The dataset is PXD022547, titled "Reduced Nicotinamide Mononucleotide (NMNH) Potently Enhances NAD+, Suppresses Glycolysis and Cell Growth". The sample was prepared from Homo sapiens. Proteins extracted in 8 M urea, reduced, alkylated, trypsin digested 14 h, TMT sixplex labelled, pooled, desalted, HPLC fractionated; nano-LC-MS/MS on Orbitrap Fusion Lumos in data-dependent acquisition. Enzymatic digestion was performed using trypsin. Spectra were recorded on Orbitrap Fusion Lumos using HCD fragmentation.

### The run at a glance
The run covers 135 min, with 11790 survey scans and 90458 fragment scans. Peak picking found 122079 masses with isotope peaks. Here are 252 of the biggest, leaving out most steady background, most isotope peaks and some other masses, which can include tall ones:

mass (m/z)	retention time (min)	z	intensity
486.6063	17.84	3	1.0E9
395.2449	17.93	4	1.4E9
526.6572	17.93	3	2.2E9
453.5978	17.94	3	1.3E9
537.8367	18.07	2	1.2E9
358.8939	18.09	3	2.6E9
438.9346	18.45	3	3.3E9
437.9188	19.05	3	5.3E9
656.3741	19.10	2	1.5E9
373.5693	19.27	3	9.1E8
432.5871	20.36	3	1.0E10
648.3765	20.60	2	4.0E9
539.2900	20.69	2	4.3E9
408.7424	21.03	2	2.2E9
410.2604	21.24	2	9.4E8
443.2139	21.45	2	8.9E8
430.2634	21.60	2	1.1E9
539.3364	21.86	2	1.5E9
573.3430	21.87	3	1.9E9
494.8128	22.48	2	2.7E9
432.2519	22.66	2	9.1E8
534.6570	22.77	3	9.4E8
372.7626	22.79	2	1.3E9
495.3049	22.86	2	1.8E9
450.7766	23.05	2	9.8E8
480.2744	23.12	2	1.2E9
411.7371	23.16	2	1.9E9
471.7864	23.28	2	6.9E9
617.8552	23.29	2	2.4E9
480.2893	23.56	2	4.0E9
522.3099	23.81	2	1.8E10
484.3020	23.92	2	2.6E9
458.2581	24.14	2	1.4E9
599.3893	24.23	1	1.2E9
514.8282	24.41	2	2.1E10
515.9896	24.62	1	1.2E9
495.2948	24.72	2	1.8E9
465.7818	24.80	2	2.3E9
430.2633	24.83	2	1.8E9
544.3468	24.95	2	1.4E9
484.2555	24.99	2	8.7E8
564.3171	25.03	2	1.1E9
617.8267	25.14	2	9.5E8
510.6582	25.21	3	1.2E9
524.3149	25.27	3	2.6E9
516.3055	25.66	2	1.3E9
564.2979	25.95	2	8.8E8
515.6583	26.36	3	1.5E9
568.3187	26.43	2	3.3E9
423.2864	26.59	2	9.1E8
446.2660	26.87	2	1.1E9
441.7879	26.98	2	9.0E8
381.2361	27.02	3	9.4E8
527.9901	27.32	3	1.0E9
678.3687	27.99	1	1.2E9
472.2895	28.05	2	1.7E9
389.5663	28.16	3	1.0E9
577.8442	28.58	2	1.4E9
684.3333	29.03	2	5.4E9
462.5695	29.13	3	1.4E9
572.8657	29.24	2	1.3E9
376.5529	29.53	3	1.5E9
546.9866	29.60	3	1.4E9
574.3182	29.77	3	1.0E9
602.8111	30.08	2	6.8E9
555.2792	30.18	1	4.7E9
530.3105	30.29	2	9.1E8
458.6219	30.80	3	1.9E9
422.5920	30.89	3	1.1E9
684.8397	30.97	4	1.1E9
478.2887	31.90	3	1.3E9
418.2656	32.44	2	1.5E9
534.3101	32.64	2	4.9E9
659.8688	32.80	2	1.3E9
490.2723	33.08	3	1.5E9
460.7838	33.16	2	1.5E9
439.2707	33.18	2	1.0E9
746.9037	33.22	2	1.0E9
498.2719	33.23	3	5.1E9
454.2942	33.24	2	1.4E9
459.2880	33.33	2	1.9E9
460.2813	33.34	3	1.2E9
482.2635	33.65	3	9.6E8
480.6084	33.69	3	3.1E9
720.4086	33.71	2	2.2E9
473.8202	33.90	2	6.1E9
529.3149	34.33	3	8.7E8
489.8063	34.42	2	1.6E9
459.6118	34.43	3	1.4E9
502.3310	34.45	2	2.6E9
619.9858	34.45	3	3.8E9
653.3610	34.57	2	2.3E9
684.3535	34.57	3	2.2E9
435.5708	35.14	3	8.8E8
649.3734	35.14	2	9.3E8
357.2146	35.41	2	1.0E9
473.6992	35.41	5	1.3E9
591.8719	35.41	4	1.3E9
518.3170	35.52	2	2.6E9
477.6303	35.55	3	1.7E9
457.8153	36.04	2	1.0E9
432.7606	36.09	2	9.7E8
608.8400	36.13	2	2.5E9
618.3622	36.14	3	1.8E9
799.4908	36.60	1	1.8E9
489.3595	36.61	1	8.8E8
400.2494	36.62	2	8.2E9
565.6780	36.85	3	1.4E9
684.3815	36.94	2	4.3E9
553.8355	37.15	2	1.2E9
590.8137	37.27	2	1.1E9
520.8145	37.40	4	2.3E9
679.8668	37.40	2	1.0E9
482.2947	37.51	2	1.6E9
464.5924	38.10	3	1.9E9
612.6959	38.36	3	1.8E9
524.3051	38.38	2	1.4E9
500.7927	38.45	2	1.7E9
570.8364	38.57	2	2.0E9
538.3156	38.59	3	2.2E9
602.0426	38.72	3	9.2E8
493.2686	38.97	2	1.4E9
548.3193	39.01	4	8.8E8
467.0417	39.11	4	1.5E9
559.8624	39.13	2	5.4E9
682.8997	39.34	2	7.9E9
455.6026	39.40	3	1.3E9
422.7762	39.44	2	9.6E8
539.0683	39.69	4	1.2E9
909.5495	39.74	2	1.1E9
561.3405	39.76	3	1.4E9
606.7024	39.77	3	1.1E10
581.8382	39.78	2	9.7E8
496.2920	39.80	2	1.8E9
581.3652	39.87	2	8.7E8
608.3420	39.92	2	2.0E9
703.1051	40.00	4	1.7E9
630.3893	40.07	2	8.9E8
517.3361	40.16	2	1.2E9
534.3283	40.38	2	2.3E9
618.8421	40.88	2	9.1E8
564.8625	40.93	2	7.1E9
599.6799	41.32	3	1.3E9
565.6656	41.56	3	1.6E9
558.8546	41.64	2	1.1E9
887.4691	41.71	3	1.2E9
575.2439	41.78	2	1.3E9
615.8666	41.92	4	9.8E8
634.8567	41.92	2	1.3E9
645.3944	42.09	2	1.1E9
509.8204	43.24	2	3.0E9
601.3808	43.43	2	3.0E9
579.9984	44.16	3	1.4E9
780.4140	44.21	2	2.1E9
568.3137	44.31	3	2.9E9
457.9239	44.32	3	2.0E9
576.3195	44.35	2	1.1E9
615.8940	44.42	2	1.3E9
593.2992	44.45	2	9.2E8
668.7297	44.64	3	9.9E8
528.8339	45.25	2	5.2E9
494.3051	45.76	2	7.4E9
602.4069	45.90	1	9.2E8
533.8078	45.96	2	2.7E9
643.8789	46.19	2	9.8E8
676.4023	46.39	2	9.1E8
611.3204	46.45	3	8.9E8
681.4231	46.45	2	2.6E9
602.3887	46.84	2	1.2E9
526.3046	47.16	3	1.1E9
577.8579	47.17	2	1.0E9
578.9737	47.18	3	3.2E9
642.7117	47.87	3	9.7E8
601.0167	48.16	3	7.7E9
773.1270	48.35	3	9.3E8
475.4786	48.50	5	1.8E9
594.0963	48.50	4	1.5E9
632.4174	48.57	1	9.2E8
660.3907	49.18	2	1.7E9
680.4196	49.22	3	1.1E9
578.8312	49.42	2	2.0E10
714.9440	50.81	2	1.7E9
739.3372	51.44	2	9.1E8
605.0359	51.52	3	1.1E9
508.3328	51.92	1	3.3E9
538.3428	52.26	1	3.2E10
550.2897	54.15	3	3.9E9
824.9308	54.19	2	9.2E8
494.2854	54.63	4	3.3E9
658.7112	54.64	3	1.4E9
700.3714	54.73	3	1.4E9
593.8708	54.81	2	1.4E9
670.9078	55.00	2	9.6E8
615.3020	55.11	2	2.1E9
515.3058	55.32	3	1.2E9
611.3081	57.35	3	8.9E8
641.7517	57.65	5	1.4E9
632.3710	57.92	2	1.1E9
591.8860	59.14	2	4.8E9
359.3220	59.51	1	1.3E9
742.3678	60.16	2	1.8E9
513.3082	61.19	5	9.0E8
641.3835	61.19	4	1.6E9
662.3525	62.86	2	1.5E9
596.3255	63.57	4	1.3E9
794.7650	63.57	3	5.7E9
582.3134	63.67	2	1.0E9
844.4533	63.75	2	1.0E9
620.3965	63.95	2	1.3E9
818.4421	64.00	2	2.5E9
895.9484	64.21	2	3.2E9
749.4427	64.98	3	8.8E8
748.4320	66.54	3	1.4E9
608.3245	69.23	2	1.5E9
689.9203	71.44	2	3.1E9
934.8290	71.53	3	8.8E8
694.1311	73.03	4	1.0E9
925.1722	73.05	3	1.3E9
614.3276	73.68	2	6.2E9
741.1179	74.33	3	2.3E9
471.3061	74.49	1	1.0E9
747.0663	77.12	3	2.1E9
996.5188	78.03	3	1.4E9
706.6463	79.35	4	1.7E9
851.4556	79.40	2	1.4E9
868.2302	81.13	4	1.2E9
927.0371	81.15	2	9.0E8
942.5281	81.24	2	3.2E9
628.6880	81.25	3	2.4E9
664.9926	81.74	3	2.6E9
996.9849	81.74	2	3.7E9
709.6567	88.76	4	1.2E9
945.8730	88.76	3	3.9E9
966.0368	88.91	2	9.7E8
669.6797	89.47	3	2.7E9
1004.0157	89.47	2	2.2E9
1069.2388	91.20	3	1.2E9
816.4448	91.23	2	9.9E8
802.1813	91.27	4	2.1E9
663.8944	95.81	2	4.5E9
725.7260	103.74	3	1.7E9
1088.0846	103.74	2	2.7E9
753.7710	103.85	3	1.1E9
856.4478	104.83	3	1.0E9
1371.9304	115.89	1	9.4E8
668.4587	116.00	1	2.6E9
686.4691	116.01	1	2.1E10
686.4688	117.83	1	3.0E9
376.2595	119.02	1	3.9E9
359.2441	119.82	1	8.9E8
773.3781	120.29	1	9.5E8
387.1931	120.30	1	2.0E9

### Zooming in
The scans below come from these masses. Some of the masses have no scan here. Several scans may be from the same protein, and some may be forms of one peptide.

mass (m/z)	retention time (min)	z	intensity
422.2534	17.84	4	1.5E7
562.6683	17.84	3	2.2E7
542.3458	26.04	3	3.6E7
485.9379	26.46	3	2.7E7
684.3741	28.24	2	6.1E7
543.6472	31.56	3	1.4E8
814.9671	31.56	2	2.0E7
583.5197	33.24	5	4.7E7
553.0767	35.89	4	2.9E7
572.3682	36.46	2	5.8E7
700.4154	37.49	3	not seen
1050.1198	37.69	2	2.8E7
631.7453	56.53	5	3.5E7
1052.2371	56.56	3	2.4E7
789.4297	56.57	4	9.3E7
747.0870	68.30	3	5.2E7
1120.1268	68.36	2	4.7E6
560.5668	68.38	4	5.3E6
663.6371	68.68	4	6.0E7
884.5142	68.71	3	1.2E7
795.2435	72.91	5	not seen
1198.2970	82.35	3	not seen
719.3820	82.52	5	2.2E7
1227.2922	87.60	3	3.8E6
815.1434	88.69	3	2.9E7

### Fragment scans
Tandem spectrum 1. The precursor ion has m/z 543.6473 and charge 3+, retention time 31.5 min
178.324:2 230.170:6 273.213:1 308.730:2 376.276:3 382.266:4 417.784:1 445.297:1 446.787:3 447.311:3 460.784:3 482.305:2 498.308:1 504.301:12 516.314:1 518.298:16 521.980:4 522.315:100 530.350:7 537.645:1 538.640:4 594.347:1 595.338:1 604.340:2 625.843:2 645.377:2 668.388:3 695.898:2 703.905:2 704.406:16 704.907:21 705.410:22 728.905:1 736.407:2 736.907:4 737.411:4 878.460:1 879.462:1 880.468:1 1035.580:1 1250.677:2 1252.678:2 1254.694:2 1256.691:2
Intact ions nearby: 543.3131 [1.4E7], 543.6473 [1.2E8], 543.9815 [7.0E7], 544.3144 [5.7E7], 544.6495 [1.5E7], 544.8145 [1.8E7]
Peak assignments: y1 = 376.276, y2 = 447.311, y3 = 594.347, b4^2+ = 460.784, b5 = 1035.580, b5^2+ = 518.298, y3-CH4SO = 530.350, y4-CH4SO = 645.377, precursor-CH4SO^3+ = 522.315, precursor-H2O^3+ = 537.645, whole tag = 230.170
Candidate sequences:
- [TMT6plex]-GK[TMT6plex]FEDM[Oxidation]AK[TMT6plex] (probable, 90%)
From: High mobility group protein B1 (HMGB1, P09429) (or a close relative)

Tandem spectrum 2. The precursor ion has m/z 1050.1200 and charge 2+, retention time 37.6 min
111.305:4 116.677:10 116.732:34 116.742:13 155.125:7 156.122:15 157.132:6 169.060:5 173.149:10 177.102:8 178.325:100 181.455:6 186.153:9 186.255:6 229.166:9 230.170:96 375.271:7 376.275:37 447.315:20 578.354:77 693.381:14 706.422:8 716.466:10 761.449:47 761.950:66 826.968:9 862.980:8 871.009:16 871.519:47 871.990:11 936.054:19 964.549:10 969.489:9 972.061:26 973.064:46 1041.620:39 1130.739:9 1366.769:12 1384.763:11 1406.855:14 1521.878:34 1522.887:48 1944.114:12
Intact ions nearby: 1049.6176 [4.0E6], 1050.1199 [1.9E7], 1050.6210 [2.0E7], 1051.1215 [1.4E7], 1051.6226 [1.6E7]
Peak assignments: y1 = 376.275, y2 = 447.315, y3 = 578.354, y4 = 693.381, y6 = 969.489, y9^2+ = 871.009, b2 = 716.466, b4 = 1130.739, b6 = 1406.855, b7 = 1521.878, b7^2+ = 761.449, b8^2+ = 826.968, y8-NH3 = 1366.769, precursor-NH3^2+ = 1041.620, whole tag = 230.170, b7^2+ M+1 = 761.950, b7 M+1 = 1522.887
Candidate sequences:
- [TMT6plex]-EK[TMT6plex]GK[TMT6plex]FEDMAK[TMT6plex] (secure, 99%)
From: High mobility group protein B1 (HMGB1, P09429) (or a close relative)

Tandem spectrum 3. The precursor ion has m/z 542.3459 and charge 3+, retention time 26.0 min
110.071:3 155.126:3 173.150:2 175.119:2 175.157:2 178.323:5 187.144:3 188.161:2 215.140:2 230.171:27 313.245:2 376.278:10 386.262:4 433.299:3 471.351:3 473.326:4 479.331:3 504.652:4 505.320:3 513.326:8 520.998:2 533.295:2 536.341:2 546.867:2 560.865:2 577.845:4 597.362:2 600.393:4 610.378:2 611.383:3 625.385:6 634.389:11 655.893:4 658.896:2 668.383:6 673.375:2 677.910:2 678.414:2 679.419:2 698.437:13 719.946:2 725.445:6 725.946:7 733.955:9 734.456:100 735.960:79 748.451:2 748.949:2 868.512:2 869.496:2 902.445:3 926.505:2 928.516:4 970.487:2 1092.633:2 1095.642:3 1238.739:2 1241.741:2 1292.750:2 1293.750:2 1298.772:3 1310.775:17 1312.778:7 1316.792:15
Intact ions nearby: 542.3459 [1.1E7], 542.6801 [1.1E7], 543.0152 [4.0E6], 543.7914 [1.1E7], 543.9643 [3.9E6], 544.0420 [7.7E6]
Peak assignments: y1 = 376.278, y2 = 505.320, y3 = 668.383, y4^2+ = 513.326, y5^2+ = 577.845, y6^3+ = 504.652, b2 = 471.351, b3 = 600.393, b4^2+ = 479.331, b5^2+ = 560.865, b6^2+ = 625.385, precursor-H2O^3+ = 536.341, whole tag = 230.171
Candidate sequences:
- LK[TMT6plex]EK[TMT6plex]YEK[TMT6plex] (favoured, 80%)
From: High mobility group protein B1 (HMGB1, P09429) (or a close relative), if the peptide is right

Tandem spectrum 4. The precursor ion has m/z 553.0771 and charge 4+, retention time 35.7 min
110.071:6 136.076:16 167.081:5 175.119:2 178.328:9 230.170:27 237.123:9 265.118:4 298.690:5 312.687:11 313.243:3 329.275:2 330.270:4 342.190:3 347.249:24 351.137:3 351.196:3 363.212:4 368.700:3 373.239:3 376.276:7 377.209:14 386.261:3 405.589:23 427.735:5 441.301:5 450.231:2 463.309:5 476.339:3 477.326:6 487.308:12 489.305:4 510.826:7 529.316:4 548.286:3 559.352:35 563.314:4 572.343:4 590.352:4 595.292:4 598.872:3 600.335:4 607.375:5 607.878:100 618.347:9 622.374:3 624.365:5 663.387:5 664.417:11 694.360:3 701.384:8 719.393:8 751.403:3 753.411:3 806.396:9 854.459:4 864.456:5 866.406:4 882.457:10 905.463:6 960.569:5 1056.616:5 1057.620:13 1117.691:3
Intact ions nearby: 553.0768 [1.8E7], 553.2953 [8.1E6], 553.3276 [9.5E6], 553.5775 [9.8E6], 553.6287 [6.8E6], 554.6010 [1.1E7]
Peak assignments: y1 = 376.276, y2 = 477.326, y4 = 663.387, y5^2+ = 510.826, y6 = 1117.691, y6^2+ = 559.352, y6^3+ = 373.239, y7^2+ = 607.878, y7^3+ = 405.589, y8^2+ = 664.417, b3 = 618.347, b4 = 719.393, b5 = 882.457, y7-H2O^2+ = 598.872, b3-H2O = 600.335, b4-H2O = 701.384, b4-H2O^2+ = 351.196, b5-H2O = 864.456, a3 = 590.352, a5 = 854.459, TY-CO internal = 237.123, TY internal = 265.118, MK[TMT6plex] internal = 489.305, K[TMT6plex]TY internal = 622.374, MK[TMT6plex]TY internal = 753.411, immonium Y = 136.076, whole tag = 230.170
Candidate sequences:
- EMK[TMT6plex]TYIPPK[TMT6plex]GETK[TMT6plex] (secure, 99%)
From: High mobility group protein B1 (HMGB1, P09429)

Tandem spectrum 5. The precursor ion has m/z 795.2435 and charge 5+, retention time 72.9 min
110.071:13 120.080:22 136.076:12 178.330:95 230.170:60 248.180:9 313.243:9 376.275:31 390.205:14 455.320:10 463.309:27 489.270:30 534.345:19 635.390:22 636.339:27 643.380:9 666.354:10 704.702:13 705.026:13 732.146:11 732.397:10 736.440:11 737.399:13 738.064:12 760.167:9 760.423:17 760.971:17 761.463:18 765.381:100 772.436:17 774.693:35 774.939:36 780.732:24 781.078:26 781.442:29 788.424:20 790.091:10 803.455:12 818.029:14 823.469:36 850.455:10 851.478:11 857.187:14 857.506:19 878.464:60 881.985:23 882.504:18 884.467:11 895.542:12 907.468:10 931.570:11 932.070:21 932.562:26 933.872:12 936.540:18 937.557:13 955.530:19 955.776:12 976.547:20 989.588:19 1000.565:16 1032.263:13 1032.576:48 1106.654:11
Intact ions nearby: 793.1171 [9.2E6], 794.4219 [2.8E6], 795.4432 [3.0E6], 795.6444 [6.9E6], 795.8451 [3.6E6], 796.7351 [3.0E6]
Peak assignments: y1 = 376.275, y2 = 463.309, y3 = 534.345, y4 = 635.390, y5 = 736.440, y6 = 823.469, y7 = 936.540, y10^2+ = 760.971, y13^2+ = 931.570, y22^3+ = 1032.263, b1 = 390.205, b2 = 489.270, b3 = 636.339, b4 = 765.381, b5 = 878.464, PAENDK[TMT6plex] internal = 884.467, immonium H = 110.071, immonium F = 120.080, whole tag = 230.170, y13^2+ M+1 = 932.070
Candidate sequences:
- [TMT6plex]-C[Carbamidomethyl]VFELPAENDK[TMT6plex]PHDVEINK[TMT6plex]IISTTASK[TMT6plex] (secure, 99%)
From: Vesicle-associated membrane protein-associated protein B/C (VAPB, O95292)

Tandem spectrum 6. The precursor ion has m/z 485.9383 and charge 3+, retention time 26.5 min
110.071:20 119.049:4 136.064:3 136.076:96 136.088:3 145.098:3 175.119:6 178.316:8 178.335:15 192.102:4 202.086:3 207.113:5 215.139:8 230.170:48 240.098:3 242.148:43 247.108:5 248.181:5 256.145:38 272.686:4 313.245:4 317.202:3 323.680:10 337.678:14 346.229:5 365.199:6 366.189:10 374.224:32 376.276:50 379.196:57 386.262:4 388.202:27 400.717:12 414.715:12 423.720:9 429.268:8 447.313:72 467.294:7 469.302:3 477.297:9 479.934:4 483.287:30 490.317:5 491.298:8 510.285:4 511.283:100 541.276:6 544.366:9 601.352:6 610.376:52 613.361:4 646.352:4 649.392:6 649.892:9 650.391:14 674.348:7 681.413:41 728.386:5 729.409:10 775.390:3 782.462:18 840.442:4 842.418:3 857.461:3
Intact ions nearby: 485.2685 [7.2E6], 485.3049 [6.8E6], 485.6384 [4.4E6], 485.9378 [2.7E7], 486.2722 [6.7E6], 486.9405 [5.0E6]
Peak assignments: y1 = 376.276, y2 = 447.313, y3 = 610.376, y4 = 681.413, y5 = 782.462, b1 = 317.202, b2 = 374.224, b3 = 511.283, b3^2+ = 256.145, b4 = 674.348, b4^2+ = 337.678, b5 = 775.390, b5^2+ = 388.202, b6^2+ = 423.720, b5-H2O^2+ = 379.196, b6-H2O^2+ = 414.715, a2 = 346.229, a3 = 483.287, a4 = 646.352, precursor-H2O^3+ = 479.934, immonium H = 110.071, immonium Y = 136.076, whole tag = 230.170
Candidate sequences:
- [TMT6plex]-SGHYTAYAK[TMT6plex] (secure, 99%)
From: Ubiquitin carboxyl-terminal hydrolase 16 (USP16, Q9Y5T5)

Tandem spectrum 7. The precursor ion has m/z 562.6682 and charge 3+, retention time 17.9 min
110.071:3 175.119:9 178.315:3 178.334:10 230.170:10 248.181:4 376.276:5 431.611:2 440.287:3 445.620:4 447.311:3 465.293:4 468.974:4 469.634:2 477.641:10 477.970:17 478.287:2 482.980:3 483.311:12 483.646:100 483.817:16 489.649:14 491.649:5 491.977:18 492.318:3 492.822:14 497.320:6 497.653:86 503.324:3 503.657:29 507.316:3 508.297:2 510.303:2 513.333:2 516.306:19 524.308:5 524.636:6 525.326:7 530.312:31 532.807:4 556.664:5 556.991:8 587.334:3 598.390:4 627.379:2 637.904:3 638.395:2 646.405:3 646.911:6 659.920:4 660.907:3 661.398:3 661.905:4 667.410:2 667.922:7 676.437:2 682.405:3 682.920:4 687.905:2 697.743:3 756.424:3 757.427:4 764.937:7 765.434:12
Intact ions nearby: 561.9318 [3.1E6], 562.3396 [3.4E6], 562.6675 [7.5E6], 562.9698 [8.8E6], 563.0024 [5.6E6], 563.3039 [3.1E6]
Peak assignments: y1 = 376.276, y2 = 513.333, y3 = 627.379, y4 = 756.424, b5^2+ = 530.312, b6^2+ = 587.334, precursor-H2O^3+ = 556.664, precursor-NH3^3+ = 556.991, immonium H = 110.071, whole tag = 230.170
Candidate sequences:
- [TMT6plex]-K[TMT6plex]QNTENHK[TMT6plex] (probable, 90%)
From: Rho GTPase-activating protein 18 (ARHGAP18, Q8N392)

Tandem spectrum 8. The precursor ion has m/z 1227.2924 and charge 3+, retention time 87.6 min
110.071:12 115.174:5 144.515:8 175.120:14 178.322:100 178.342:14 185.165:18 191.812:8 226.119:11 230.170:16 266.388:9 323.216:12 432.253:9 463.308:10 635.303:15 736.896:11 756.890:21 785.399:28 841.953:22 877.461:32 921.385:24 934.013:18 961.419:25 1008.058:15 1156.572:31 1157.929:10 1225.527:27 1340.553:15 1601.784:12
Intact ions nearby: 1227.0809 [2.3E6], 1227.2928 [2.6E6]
Peak assignments: -
Candidate sequences: unknown

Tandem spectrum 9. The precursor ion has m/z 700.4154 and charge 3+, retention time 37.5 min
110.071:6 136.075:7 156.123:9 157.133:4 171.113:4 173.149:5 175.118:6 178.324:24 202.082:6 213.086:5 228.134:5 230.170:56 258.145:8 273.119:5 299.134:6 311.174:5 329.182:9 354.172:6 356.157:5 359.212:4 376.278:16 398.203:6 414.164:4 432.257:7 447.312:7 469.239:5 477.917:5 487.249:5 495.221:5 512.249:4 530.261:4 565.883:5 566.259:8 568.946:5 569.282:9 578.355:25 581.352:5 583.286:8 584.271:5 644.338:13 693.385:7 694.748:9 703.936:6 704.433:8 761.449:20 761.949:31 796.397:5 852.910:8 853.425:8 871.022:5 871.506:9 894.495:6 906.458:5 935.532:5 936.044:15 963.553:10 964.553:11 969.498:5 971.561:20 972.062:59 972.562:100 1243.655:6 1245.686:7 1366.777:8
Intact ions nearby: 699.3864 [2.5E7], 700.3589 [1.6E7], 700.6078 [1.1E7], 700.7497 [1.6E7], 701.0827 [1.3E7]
Same neutral mass as scan 2, in a different charge state and at about the same time. Shared peaks include that scan's b7^2+, y1, y2, y3, y4, y6 and y9^2+.
Peak assignments: y1 = 376.278, y2 = 447.312, y3 = 578.355, y4 = 693.385, y6 = 969.498, y9^2+ = 871.022, b1 = 359.212, b4^2+ = 565.883, b6^2+ = 703.936, b7^2+ = 761.449, precursor-NH3^3+ = 694.748, whole tag = 230.170, b6^2+ M+1 = 704.433, b7^2+ M+1 = 761.949
Candidate sequences:
- [TMT6plex]-EK[TMT6plex]GK[TMT6plex]FEDMAK[TMT6plex] (secure, 99%)
From: High mobility group protein B1 (HMGB1, P09429) (or a close relative)

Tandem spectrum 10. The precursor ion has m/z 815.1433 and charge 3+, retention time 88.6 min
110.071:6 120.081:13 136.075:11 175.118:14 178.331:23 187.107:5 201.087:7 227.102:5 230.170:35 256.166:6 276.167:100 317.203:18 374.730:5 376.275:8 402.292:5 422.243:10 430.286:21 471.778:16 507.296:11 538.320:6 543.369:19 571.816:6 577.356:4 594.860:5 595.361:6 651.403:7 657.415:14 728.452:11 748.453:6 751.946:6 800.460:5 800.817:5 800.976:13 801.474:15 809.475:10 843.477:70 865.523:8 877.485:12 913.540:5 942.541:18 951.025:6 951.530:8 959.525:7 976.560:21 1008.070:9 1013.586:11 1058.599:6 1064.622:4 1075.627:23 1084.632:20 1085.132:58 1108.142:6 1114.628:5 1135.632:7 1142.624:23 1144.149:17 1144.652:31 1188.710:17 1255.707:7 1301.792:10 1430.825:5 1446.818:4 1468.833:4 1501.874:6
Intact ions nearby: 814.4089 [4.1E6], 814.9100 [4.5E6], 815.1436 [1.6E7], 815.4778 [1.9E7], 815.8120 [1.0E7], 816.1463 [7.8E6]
Peak assignments: y1 = 175.118, y2 = 276.167, y4 = 748.453, y4^2+ = 374.730, y5 = 877.485, y6 = 976.560, y7 = 1075.627, y7^2+ = 538.320, y8 = 1188.710, y8^2+ = 594.860, y9 = 1301.792, y9^2+ = 651.403, y10 = 1430.825, y11 = 1501.874, y12^2+ = 800.976, y15^2+ = 951.025, b1 = 317.203, b2 = 430.286, b3 = 543.369, b4 = 657.415, b5 = 728.452, b6 = 843.477, b7 = 942.541, b8 = 1013.586, b9 = 1142.624, b10 = 1255.707, b16^2+ = 1084.632, y6-NH3 = 959.525, y7-NH3 = 1058.599, a2 = 402.292, a9 = 1114.628, precursor-NH3^3+ = 809.475, AE internal = 201.087, whole tag = 230.170, y8^2+ M+1 = 595.361, y12^2+ M+1 = 801.474, y15^2+ M+1 = 951.530
Candidate sequences:
- [TMT6plex]-SILNADVAELLVVEK[TMT6plex]DTR (secure, 99%)
From: Dimethyladenosine transferase 1, mitochondrial (TFB1M, Q8WVM0)

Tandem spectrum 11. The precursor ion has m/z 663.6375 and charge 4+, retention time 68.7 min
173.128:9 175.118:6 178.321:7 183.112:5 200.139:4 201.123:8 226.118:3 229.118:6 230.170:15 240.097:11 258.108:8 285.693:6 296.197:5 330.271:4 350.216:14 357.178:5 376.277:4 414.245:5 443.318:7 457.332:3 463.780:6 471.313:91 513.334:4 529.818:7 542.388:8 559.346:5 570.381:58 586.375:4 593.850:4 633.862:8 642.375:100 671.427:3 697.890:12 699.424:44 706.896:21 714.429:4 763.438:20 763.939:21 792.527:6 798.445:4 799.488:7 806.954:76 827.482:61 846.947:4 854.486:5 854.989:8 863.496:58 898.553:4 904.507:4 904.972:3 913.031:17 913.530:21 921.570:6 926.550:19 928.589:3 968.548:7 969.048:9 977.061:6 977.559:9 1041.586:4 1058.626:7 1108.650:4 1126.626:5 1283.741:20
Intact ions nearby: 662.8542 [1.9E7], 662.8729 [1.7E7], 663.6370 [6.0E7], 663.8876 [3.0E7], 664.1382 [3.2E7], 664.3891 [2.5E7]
Peak assignments: y1 = 175.118, y4 = 792.527, y5 = 921.570, y6 = 1058.626, y6^2+ = 529.818, y7^2+ = 593.850, y8 = 1283.741, y8^2+ = 642.375, y9^2+ = 706.896, y10^2+ = 763.438, y11^2+ = 806.954, y12^2+ = 863.496, y13^2+ = 913.031, y14^2+ = 977.061, y15^2+ = 1041.586, b2 = 471.313, b3 = 570.381, b3^2+ = 285.693, b4 = 699.424, b4^2+ = 350.216, b5 = 827.482, b5^2+ = 414.245, b6 = 926.550, b6^2+ = 463.780, y8-NH3^2+ = 633.862, y9-H2O^2+ = 697.890, y11-NH3^2+ = 798.445, y12-H2O^2+ = 854.486, y12-NH3^2+ = 854.989, y14-NH3^2+ = 968.548, b8-H2O = 1108.650, a2 = 443.318, a3 = 542.388, a4 = 671.427, a5 = 799.488, a6 = 898.553, LS-CO internal = 173.128, LS-H2O internal = 183.112, LS internal = 201.123, PQ internal = 226.118, VE internal = 229.118, EQ-H2O internal = 240.097, EQ internal = 258.108, VEQ internal = 357.178, K[TMT6plex]V internal = 457.332, K[TMT6plex]VE internal = 586.375, whole tag = 230.170, y10^2+ M+1 = 763.939, y13^2+ M+1 = 913.530, y14-NH3^2+ M+1 = 969.048, y14^2+ M+1 = 977.559
Candidate sequences:
- [Acetyl]-AK[TMT6plex]VEQVLSLEPQHELK[TMT6plex]FR (secure, 99%)
From: Vesicle-associated membrane protein-associated protein B/C (VAPB, O95292)

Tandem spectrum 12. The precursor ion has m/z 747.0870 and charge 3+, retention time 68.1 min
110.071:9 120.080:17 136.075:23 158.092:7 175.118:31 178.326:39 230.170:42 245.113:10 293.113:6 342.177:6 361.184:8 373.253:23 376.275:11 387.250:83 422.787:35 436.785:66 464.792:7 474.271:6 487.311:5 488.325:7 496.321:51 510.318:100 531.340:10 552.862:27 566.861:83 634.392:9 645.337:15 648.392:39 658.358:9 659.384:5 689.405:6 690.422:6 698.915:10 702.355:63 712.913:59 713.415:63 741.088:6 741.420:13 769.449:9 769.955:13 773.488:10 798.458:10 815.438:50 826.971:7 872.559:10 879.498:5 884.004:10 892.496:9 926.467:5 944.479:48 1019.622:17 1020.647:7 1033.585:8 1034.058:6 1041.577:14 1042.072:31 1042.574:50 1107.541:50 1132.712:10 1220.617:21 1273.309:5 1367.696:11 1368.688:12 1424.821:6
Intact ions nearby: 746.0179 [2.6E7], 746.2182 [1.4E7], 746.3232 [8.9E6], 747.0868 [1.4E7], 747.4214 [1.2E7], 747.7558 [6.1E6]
Peak assignments: y1 = 175.118, y3 = 361.184, y4 = 474.271, y6 = 645.337, y7 = 702.355, y8 = 815.438, y9 = 944.479, y10 = 1107.541, y11 = 1220.617, y12 = 1367.696, b3 = 773.488, b3^2+ = 387.250, b4 = 872.559, b4^2+ = 436.785, b5 = 1019.622, b5^2+ = 510.318, b6 = 1132.712, b6^2+ = 566.861, b7^2+ = 648.392, b8 = 1424.821, b8^2+ = 712.913, b9^2+ = 769.449, y1-NH3 = 158.092, y9-H2O = 926.467, precursor-H2O^3+ = 741.088, precursor-NH3^3+ = 741.420, YE internal = 293.113, IGGN internal = 342.177, immonium F = 120.080, immonium Y = 136.075, whole tag = 230.170, b8^2+ M+1 = 713.415, b9^2+ M+1 = 769.955, y12 M+1 = 1368.688
Candidate sequences:
- [TMT6plex]-K[TMT6plex]GEVFLYEIGGNIGER (secure, 99%)
From: Rho GTPase-activating protein 18 (ARHGAP18, Q8N392)

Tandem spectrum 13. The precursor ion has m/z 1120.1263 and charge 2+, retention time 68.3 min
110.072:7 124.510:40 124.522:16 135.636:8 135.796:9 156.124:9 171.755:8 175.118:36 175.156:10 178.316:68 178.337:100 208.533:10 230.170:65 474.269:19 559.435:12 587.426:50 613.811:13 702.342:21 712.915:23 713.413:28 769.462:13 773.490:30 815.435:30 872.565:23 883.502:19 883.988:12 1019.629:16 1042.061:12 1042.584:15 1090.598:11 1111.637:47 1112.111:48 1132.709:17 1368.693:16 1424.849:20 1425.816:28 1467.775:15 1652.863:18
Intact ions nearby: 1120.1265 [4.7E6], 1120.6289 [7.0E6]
The same neutral mass as scan 12, in a different charge state and at about the same time. The peaks in common include that scan's b5, b6, b8^2+, b9^2+, y1, y4, y7 and y8.
Peak assignments: y1 = 175.118, y4 = 474.269, y7 = 702.342, y8 = 815.435, b1 = 587.426, b3 = 773.490, b4 = 872.565, b5 = 1019.629, b6 = 1132.709, b8^2+ = 712.915, b9^2+ = 769.462, b12^2+ = 883.502, a1 = 559.435, precursor-NH3^2+ = 1111.637, whole tag = 230.170, b8^2+ M+1 = 713.413
Candidate sequences:
- [TMT6plex]-K[TMT6plex]GEVFLYEIGGNIGER (secure, 99%)
From: Rho GTPase-activating protein 18 (ARHGAP18, Q8N392)

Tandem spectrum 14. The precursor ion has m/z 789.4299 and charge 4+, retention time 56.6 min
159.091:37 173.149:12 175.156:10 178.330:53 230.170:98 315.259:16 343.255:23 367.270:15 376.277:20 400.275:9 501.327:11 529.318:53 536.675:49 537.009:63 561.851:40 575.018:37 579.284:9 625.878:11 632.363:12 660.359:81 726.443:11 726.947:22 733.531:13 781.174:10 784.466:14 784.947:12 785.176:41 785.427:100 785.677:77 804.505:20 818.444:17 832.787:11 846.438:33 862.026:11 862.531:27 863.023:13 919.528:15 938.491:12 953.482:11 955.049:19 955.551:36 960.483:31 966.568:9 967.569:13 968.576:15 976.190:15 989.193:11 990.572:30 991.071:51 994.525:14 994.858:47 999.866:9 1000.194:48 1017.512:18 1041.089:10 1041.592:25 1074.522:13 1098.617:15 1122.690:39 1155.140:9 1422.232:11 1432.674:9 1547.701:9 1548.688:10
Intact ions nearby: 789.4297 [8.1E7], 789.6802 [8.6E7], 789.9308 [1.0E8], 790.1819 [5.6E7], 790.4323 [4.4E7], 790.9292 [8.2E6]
Peak assignments: y1 = 376.277, y2 = 733.531, y2^2+ = 367.270, y5 = 1122.690, y5^2+ = 561.851, y6^2+ = 625.878, y7^2+ = 804.505, y7^3+ = 536.675, y8^2+ = 862.026, y8^3+ = 575.018, y9^2+ = 919.528, y10^2+ = 955.049, y11^2+ = 990.572, y12^2+ = 1041.089, y14^2+ = 1155.140, b1 = 343.255, b2 = 400.275, b3 = 529.318, b4 = 660.359, b5 = 846.438, b6 = 960.483, b7 = 1074.522, b11 = 1432.674, b12 = 1547.701, a1 = 315.259, a3 = 501.327, a4 = 632.363, a5 = 818.444, precursor-NH3^4+ = 785.176, immonium W = 159.091, whole tag = 230.170, y7^3+ M+1 = 537.009, precursor-NH3^4+ M+1 = 785.427, precursor-NH3^4+ M+2 = 785.677, y10^2+ M+1 = 955.551, y11^2+ M+1 = 991.071, y12^2+ M+1 = 1041.592
Candidate sequences:
- [TMT6plex]-LGEMWNNTAADDK[TMT6plex]QPYEK[TMT6plex]K[TMT6plex] (secure, 99%)
From: High mobility group protein B1 (HMGB1, P09429)

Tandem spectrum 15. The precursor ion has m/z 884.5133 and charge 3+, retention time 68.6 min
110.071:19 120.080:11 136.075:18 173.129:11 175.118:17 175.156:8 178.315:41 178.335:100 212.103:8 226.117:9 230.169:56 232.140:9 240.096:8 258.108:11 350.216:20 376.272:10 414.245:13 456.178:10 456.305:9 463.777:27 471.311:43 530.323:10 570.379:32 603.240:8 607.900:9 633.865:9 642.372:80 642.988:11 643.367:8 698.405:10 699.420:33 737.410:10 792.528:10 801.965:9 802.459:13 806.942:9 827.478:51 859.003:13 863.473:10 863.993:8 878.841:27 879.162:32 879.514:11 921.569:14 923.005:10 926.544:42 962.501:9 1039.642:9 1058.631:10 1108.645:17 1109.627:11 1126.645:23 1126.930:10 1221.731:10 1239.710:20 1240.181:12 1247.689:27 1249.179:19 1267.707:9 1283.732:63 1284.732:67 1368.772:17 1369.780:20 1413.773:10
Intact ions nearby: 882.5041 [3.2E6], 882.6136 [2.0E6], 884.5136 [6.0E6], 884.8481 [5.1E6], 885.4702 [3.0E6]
The same neutral mass as scan 11, at another charge and at about the same time. Shared peaks include scan 11's b6^2+, y1, y4, y5, y6, y8, y8^2+ and y11^2+.
Peak assignments: y1 = 175.118, y4 = 792.528, y5 = 921.569, y6 = 1058.631, y8 = 1283.732, y8^2+ = 642.372, y11^2+ = 806.942, b2 = 471.311, b3 = 570.379, b4 = 699.420, b4^2+ = 350.216, b5 = 827.478, b5^2+ = 414.245, b6 = 926.544, b6^2+ = 463.777, b7 = 1039.642, b10 = 1368.772, y8-NH3^2+ = 633.865, b8-H2O = 1108.645, b8-NH3 = 1109.627, b9-H2O = 1221.731, precursor-NH3^3+ = 878.841, PQ internal = 226.117, EQ-H2O internal = 240.096, EQ internal = 258.108, immonium H = 110.071, immonium F = 120.080, whole tag = 230.169, y8 M+1 = 1284.732, b10 M+1 = 1369.780
Candidate sequences:
- [Acetyl]-AK[TMT6plex]VEQVLSLEPQHELK[TMT6plex]FR (secure, 99%)
From: Vesicle-associated membrane protein-associated protein B/C (VAPB, O95292)

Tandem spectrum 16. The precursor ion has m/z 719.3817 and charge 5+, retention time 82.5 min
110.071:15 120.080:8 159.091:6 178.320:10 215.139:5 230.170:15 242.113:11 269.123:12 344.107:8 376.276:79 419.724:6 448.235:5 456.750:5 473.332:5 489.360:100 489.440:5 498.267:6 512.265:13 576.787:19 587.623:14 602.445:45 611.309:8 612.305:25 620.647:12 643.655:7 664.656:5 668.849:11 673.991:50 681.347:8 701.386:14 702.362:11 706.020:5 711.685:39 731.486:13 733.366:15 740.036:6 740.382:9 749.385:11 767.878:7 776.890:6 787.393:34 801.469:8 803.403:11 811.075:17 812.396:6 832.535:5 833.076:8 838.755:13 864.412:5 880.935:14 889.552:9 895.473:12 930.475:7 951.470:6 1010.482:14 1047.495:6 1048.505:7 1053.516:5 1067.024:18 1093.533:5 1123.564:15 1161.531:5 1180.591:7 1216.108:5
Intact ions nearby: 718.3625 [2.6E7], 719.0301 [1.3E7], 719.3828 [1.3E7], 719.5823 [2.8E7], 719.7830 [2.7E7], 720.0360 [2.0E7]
Peak assignments: y1 = 376.276, y2 = 489.360, y3 = 602.445, y4 = 731.486, y5 = 832.535, y6 = 889.552, b4 = 701.386, b5^2+ = 419.724, b6 = 895.473, b6^2+ = 448.235, b7^2+ = 512.265, b8^2+ = 576.787, b9^2+ = 612.305, b10^2+ = 668.849, b11^2+ = 733.366, b12^2+ = 776.890, b13^2+ = 812.396, b14^2+ = 880.935, b14^3+ = 587.623, b15^2+ = 930.475, b15^3+ = 620.647, b16^2+ = 1010.482, b16^3+ = 673.991, b17^2+ = 1067.024, b17^3+ = 711.685, b18^2+ = 1123.564, b18^3+ = 749.385, b19^2+ = 1180.591, b19^3+ = 787.393, b20^2+ = 1216.108, b20^3+ = 811.075, b12-H2O^2+ = 767.878, b13-H2O^2+ = 803.403, immonium H = 110.071, immonium W = 159.091, whole tag = 230.170
Candidate sequences:
- [TMT6plex]-LWGDHGQEALESAHVC[Carbamidomethyl]LINATATGTEILK[TMT6plex] (secure, 99%)
From: NEDD8-activating enzyme E1 regulatory subunit (NAE1, Q13564)

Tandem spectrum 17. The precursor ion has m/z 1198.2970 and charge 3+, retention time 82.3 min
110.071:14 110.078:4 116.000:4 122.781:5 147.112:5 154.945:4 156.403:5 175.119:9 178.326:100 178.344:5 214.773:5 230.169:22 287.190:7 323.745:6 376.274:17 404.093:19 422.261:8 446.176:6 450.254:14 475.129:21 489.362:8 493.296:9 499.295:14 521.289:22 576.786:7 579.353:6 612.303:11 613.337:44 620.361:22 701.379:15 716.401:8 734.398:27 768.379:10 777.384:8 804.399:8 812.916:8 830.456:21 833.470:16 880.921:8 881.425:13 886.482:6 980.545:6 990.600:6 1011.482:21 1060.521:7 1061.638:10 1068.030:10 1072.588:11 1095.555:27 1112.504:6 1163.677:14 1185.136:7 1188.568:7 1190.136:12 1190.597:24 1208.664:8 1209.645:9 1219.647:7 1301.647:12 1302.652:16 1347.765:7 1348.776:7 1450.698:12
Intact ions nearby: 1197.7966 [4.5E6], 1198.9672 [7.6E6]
Same neutral mass as scan 16, in a different charge state and at about the same time. The peaks in common include that scan's b4, b8^2+, b9^2+, b14^2+, y1 and y2.
Peak assignments: y1 = 376.274, y2 = 489.362, y7 = 990.600, y8 = 1061.638, y11 = 1347.765, b4 = 701.379, b8^2+ = 576.786, b9^2+ = 612.303, b14^2+ = 880.921, b12-NH3^2+ = 768.379, immonium H = 110.071, whole tag = 230.169, b14^2+ M+1 = 881.425, y11 M+1 = 1348.776
Candidate sequences:
- [TMT6plex]-LWGDHGQEALESAHVC[Carbamidomethyl]LINATATGTEILK[TMT6plex] (probable, 90%)
From: NEDD8-activating enzyme E1 regulatory subunit (NAE1, Q13564)
Likely co-fragmented peptide: [TMT6plex]-GYAVNVFDIQQGFDNPQVR, 2+, precursor 1198.61. Ions: y1 = 175.119, b2 = 450.254, y4 = 499.295, b3 = 521.289, y5 = 613.337, b4 = 620.361, b5 = 734.398, b6 = 833.470, y9 = 1060.521, y10 = 1188.568

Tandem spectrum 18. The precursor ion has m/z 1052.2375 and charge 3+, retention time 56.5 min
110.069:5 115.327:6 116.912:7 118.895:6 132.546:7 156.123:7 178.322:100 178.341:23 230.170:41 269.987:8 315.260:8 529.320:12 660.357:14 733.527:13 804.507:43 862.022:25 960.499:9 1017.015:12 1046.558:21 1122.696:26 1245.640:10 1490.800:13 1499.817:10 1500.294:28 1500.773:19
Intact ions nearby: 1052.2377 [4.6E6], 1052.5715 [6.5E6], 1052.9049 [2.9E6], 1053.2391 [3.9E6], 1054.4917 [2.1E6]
Same neutral mass as scan 14, in a different charge state and at about the same time. The peaks in common include that scan's b3, b4, y2, y5, y7^2+ and y8^2+.
Peak assignments: y2 = 733.527, y5 = 1122.696, y7^2+ = 804.507, y8^2+ = 862.022, b3 = 529.320, b4 = 660.357, b14^2+ = 1017.015, a1 = 315.260, precursor-NH3^3+ = 1046.558, whole tag = 230.170
Candidate sequences:
- [TMT6plex]-LGEMWNNTAADDK[TMT6plex]QPYEK[TMT6plex]K[TMT6plex] (probable, 90%)
From: High mobility group protein B1 (HMGB1, P09429)

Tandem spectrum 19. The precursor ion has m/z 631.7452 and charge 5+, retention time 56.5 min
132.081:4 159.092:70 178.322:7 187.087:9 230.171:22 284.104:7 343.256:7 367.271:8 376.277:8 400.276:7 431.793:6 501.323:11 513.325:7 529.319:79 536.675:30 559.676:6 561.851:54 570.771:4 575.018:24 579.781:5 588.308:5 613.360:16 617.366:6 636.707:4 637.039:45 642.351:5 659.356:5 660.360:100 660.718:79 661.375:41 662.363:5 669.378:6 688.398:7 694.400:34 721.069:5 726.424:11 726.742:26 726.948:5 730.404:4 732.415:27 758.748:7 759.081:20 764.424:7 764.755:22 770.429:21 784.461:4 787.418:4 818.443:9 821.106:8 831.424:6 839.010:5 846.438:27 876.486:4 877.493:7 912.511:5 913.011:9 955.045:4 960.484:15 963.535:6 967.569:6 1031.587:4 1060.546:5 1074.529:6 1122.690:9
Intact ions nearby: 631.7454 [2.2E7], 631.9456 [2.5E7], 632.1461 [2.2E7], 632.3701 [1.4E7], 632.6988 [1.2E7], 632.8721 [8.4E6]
The same neutral mass as scan 14, in a different charge state and at about the same time. Shared peaks include that scan's b6, b7, y1, y2^2+, y5, y5^2+, y7^3+ and y8^3+.
Peak assignments: y1 = 376.277, y2^2+ = 367.271, y3^2+ = 431.793, y4^2+ = 513.325, y5 = 1122.690, y5^2+ = 561.851, y7^3+ = 536.675, y8^3+ = 575.018, y9^3+ = 613.360, y10^3+ = 637.039, y11^3+ = 660.718, y12^3+ = 694.400, y13^3+ = 732.415, y14^3+ = 770.429, b1 = 343.256, b2 = 400.276, b3 = 529.319, b4 = 660.360, b5 = 846.438, b6 = 960.484, b7 = 1074.529, y6-NH3^2+ = 617.366, b4-H2O = 642.351, a3 = 501.323, a5 = 818.443, ADDK[TMT6plex] internal = 659.356, immonium W = 159.092, whole tag = 230.171
Candidate sequences:
- [TMT6plex]-LGEMWNNTAADDK[TMT6plex]QPYEK[TMT6plex]K[TMT6plex] (secure, 99%)
From: High mobility group protein B1 (HMGB1, P09429)

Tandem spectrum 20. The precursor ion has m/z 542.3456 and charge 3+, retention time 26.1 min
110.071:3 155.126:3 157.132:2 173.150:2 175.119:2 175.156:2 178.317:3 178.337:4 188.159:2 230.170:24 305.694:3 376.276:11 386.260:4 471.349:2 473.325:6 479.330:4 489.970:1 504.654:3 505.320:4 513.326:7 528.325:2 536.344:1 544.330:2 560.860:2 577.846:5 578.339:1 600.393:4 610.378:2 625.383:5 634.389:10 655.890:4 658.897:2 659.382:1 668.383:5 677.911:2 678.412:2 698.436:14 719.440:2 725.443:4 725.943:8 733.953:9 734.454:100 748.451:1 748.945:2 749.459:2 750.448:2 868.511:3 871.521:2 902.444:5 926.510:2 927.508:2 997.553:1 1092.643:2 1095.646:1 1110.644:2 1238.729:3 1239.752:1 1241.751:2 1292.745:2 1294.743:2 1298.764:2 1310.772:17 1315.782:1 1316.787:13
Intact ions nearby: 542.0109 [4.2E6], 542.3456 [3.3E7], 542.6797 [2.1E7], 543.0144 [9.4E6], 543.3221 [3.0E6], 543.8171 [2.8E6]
Peak assignments: y1 = 376.276, y2 = 505.320, y3 = 668.383, y4^2+ = 513.326, y5^2+ = 577.846, y6^3+ = 504.654, b2 = 471.349, b3 = 600.393, b4^2+ = 479.330, b5^2+ = 560.860, b6^2+ = 625.383, precursor-H2O^3+ = 536.344, whole tag = 230.170
Candidate sequences:
- LK[TMT6plex]EK[TMT6plex]YEK[TMT6plex] (favoured, 80%)
From: High mobility group protein B1 (HMGB1, P09429) (or a close relative), if the peptide is right

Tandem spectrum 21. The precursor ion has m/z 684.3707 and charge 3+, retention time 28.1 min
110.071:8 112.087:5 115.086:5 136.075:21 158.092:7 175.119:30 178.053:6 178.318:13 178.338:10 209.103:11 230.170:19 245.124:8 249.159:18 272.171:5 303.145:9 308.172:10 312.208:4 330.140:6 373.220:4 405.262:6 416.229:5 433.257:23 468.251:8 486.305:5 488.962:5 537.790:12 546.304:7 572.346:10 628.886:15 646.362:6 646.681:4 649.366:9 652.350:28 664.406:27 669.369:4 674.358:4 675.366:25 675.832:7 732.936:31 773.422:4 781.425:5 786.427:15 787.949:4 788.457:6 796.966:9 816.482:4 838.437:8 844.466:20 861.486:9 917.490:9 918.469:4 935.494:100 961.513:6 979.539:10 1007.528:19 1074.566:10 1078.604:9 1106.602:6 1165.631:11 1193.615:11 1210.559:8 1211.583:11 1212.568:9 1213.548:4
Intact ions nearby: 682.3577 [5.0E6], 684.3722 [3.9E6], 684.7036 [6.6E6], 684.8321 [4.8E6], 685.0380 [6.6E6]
Peak assignments: y1 = 175.119, y2 = 272.171, y3 = 373.220, y4 = 486.305, y5 = 649.366, y6 = 786.427, y7^2+ = 572.346, y8^2+ = 628.886, y9^2+ = 664.406, y10^2+ = 732.936, y11^2+ = 796.966, y12^2+ = 861.486, y14^3+ = 646.362, b3 = 330.140, y1-NH3 = 158.092, y11-NH3^2+ = 788.457, immonium H = 110.071, immonium R-NH3 = 112.087, immonium Y = 136.075, whole tag = 230.170
Candidate sequences:
- NSQEQHALK[TMT6plex]HYLTPR (secure, 99%)
From: Ubiquitin carboxyl-terminal hydrolase 16 (USP16, Q9Y5T5)

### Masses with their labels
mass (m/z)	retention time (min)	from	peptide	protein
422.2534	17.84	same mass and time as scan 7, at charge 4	[TMT6plex]-K[TMT6plex]QNTENHK[TMT6plex]	ARHGAP18
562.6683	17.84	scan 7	[TMT6plex]-K[TMT6plex]QNTENHK[TMT6plex]	ARHGAP18
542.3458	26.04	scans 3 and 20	LK[TMT6plex]EK[TMT6plex]YEK[TMT6plex] (uncertain)	HMGB1 (or a close relative), if the peptide is right
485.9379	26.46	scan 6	[TMT6plex]-SGHYTAYAK[TMT6plex]	USP16
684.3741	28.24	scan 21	NSQEQHALK[TMT6plex]HYLTPR	USP16
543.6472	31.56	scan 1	[TMT6plex]-GK[TMT6plex]FEDM[Oxidation]AK[TMT6plex]	HMGB1 (or a close relative)
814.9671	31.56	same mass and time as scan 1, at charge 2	[TMT6plex]-GK[TMT6plex]FEDM[Oxidation]AK[TMT6plex]	HMGB1 (or a close relative)
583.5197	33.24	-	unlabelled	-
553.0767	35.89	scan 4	EMK[TMT6plex]TYIPPK[TMT6plex]GETK[TMT6plex]	HMGB1
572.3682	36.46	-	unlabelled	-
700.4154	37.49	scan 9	[TMT6plex]-EK[TMT6plex]GK[TMT6plex]FEDMAK[TMT6plex]	HMGB1 (or a close relative)
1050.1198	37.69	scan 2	[TMT6plex]-EK[TMT6plex]GK[TMT6plex]FEDMAK[TMT6plex]	HMGB1 (or a close relative)
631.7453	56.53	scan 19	[TMT6plex]-LGEMWNNTAADDK[TMT6plex]QPYEK[TMT6plex]K[TMT6plex]	HMGB1
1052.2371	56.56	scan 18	[TMT6plex]-LGEMWNNTAADDK[TMT6plex]QPYEK[TMT6plex]K[TMT6plex]	HMGB1
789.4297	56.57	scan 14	[TMT6plex]-LGEMWNNTAADDK[TMT6plex]QPYEK[TMT6plex]K[TMT6plex]	HMGB1
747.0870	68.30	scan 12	[TMT6plex]-K[TMT6plex]GEVFLYEIGGNIGER	ARHGAP18
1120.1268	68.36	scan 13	[TMT6plex]-K[TMT6plex]GEVFLYEIGGNIGER	ARHGAP18
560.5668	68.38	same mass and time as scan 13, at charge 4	[TMT6plex]-K[TMT6plex]GEVFLYEIGGNIGER	ARHGAP18
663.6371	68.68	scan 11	[Acetyl]-AK[TMT6plex]VEQVLSLEPQHELK[TMT6plex]FR	VAPB
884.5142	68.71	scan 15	[Acetyl]-AK[TMT6plex]VEQVLSLEPQHELK[TMT6plex]FR	VAPB
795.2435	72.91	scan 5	[TMT6plex]-C[Carbamidomethyl]VFELPAENDK[TMT6plex]PHDVEINK[TMT6plex]IISTTASK[TMT6plex]	VAPB
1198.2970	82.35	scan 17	[TMT6plex]-LWGDHGQEALESAHVC[Carbamidomethyl]LINATATGTEILK[TMT6plex]	NAE1
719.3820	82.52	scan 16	[TMT6plex]-LWGDHGQEALESAHVC[Carbamidomethyl]LINATATGTEILK[TMT6plex]	NAE1
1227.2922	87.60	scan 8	unlabelled	-
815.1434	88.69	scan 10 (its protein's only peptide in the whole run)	[TMT6plex]-SILNADVAELLVVEK[TMT6plex]DTR	TFB1M (rests on one peptide)

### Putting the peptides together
- Scans 1, 2, 4, 9, 14, 18 and 19: 4 peptides of High mobility group protein B1 (HMGB1, P09429). These scans cover residues 56-65, 74-86 and 129-147 of its 215 residues. 2 of the peptides could also come from a close relative. Scans 3 and 20 may belong here too.
- Scans 5, 11 and 15: 2 peptides of Vesicle-associated membrane protein-associated protein B/C (VAPB, O95292). These scans cover residues 2-19 and 121-147 of its 243 residues.
- Scans 6 and 21: 2 peptides of Ubiquitin carboxyl-terminal hydrolase 16 (USP16, Q9Y5T5). These scans cover residues 85-99 and 756-764 of its 823 residues.
- Scans 7, 12 and 13: 2 peptides of Rho GTPase-activating protein 18 (ARHGAP18, Q8N392). These scans cover residues 535-542 and 621-636 of its 663 residues.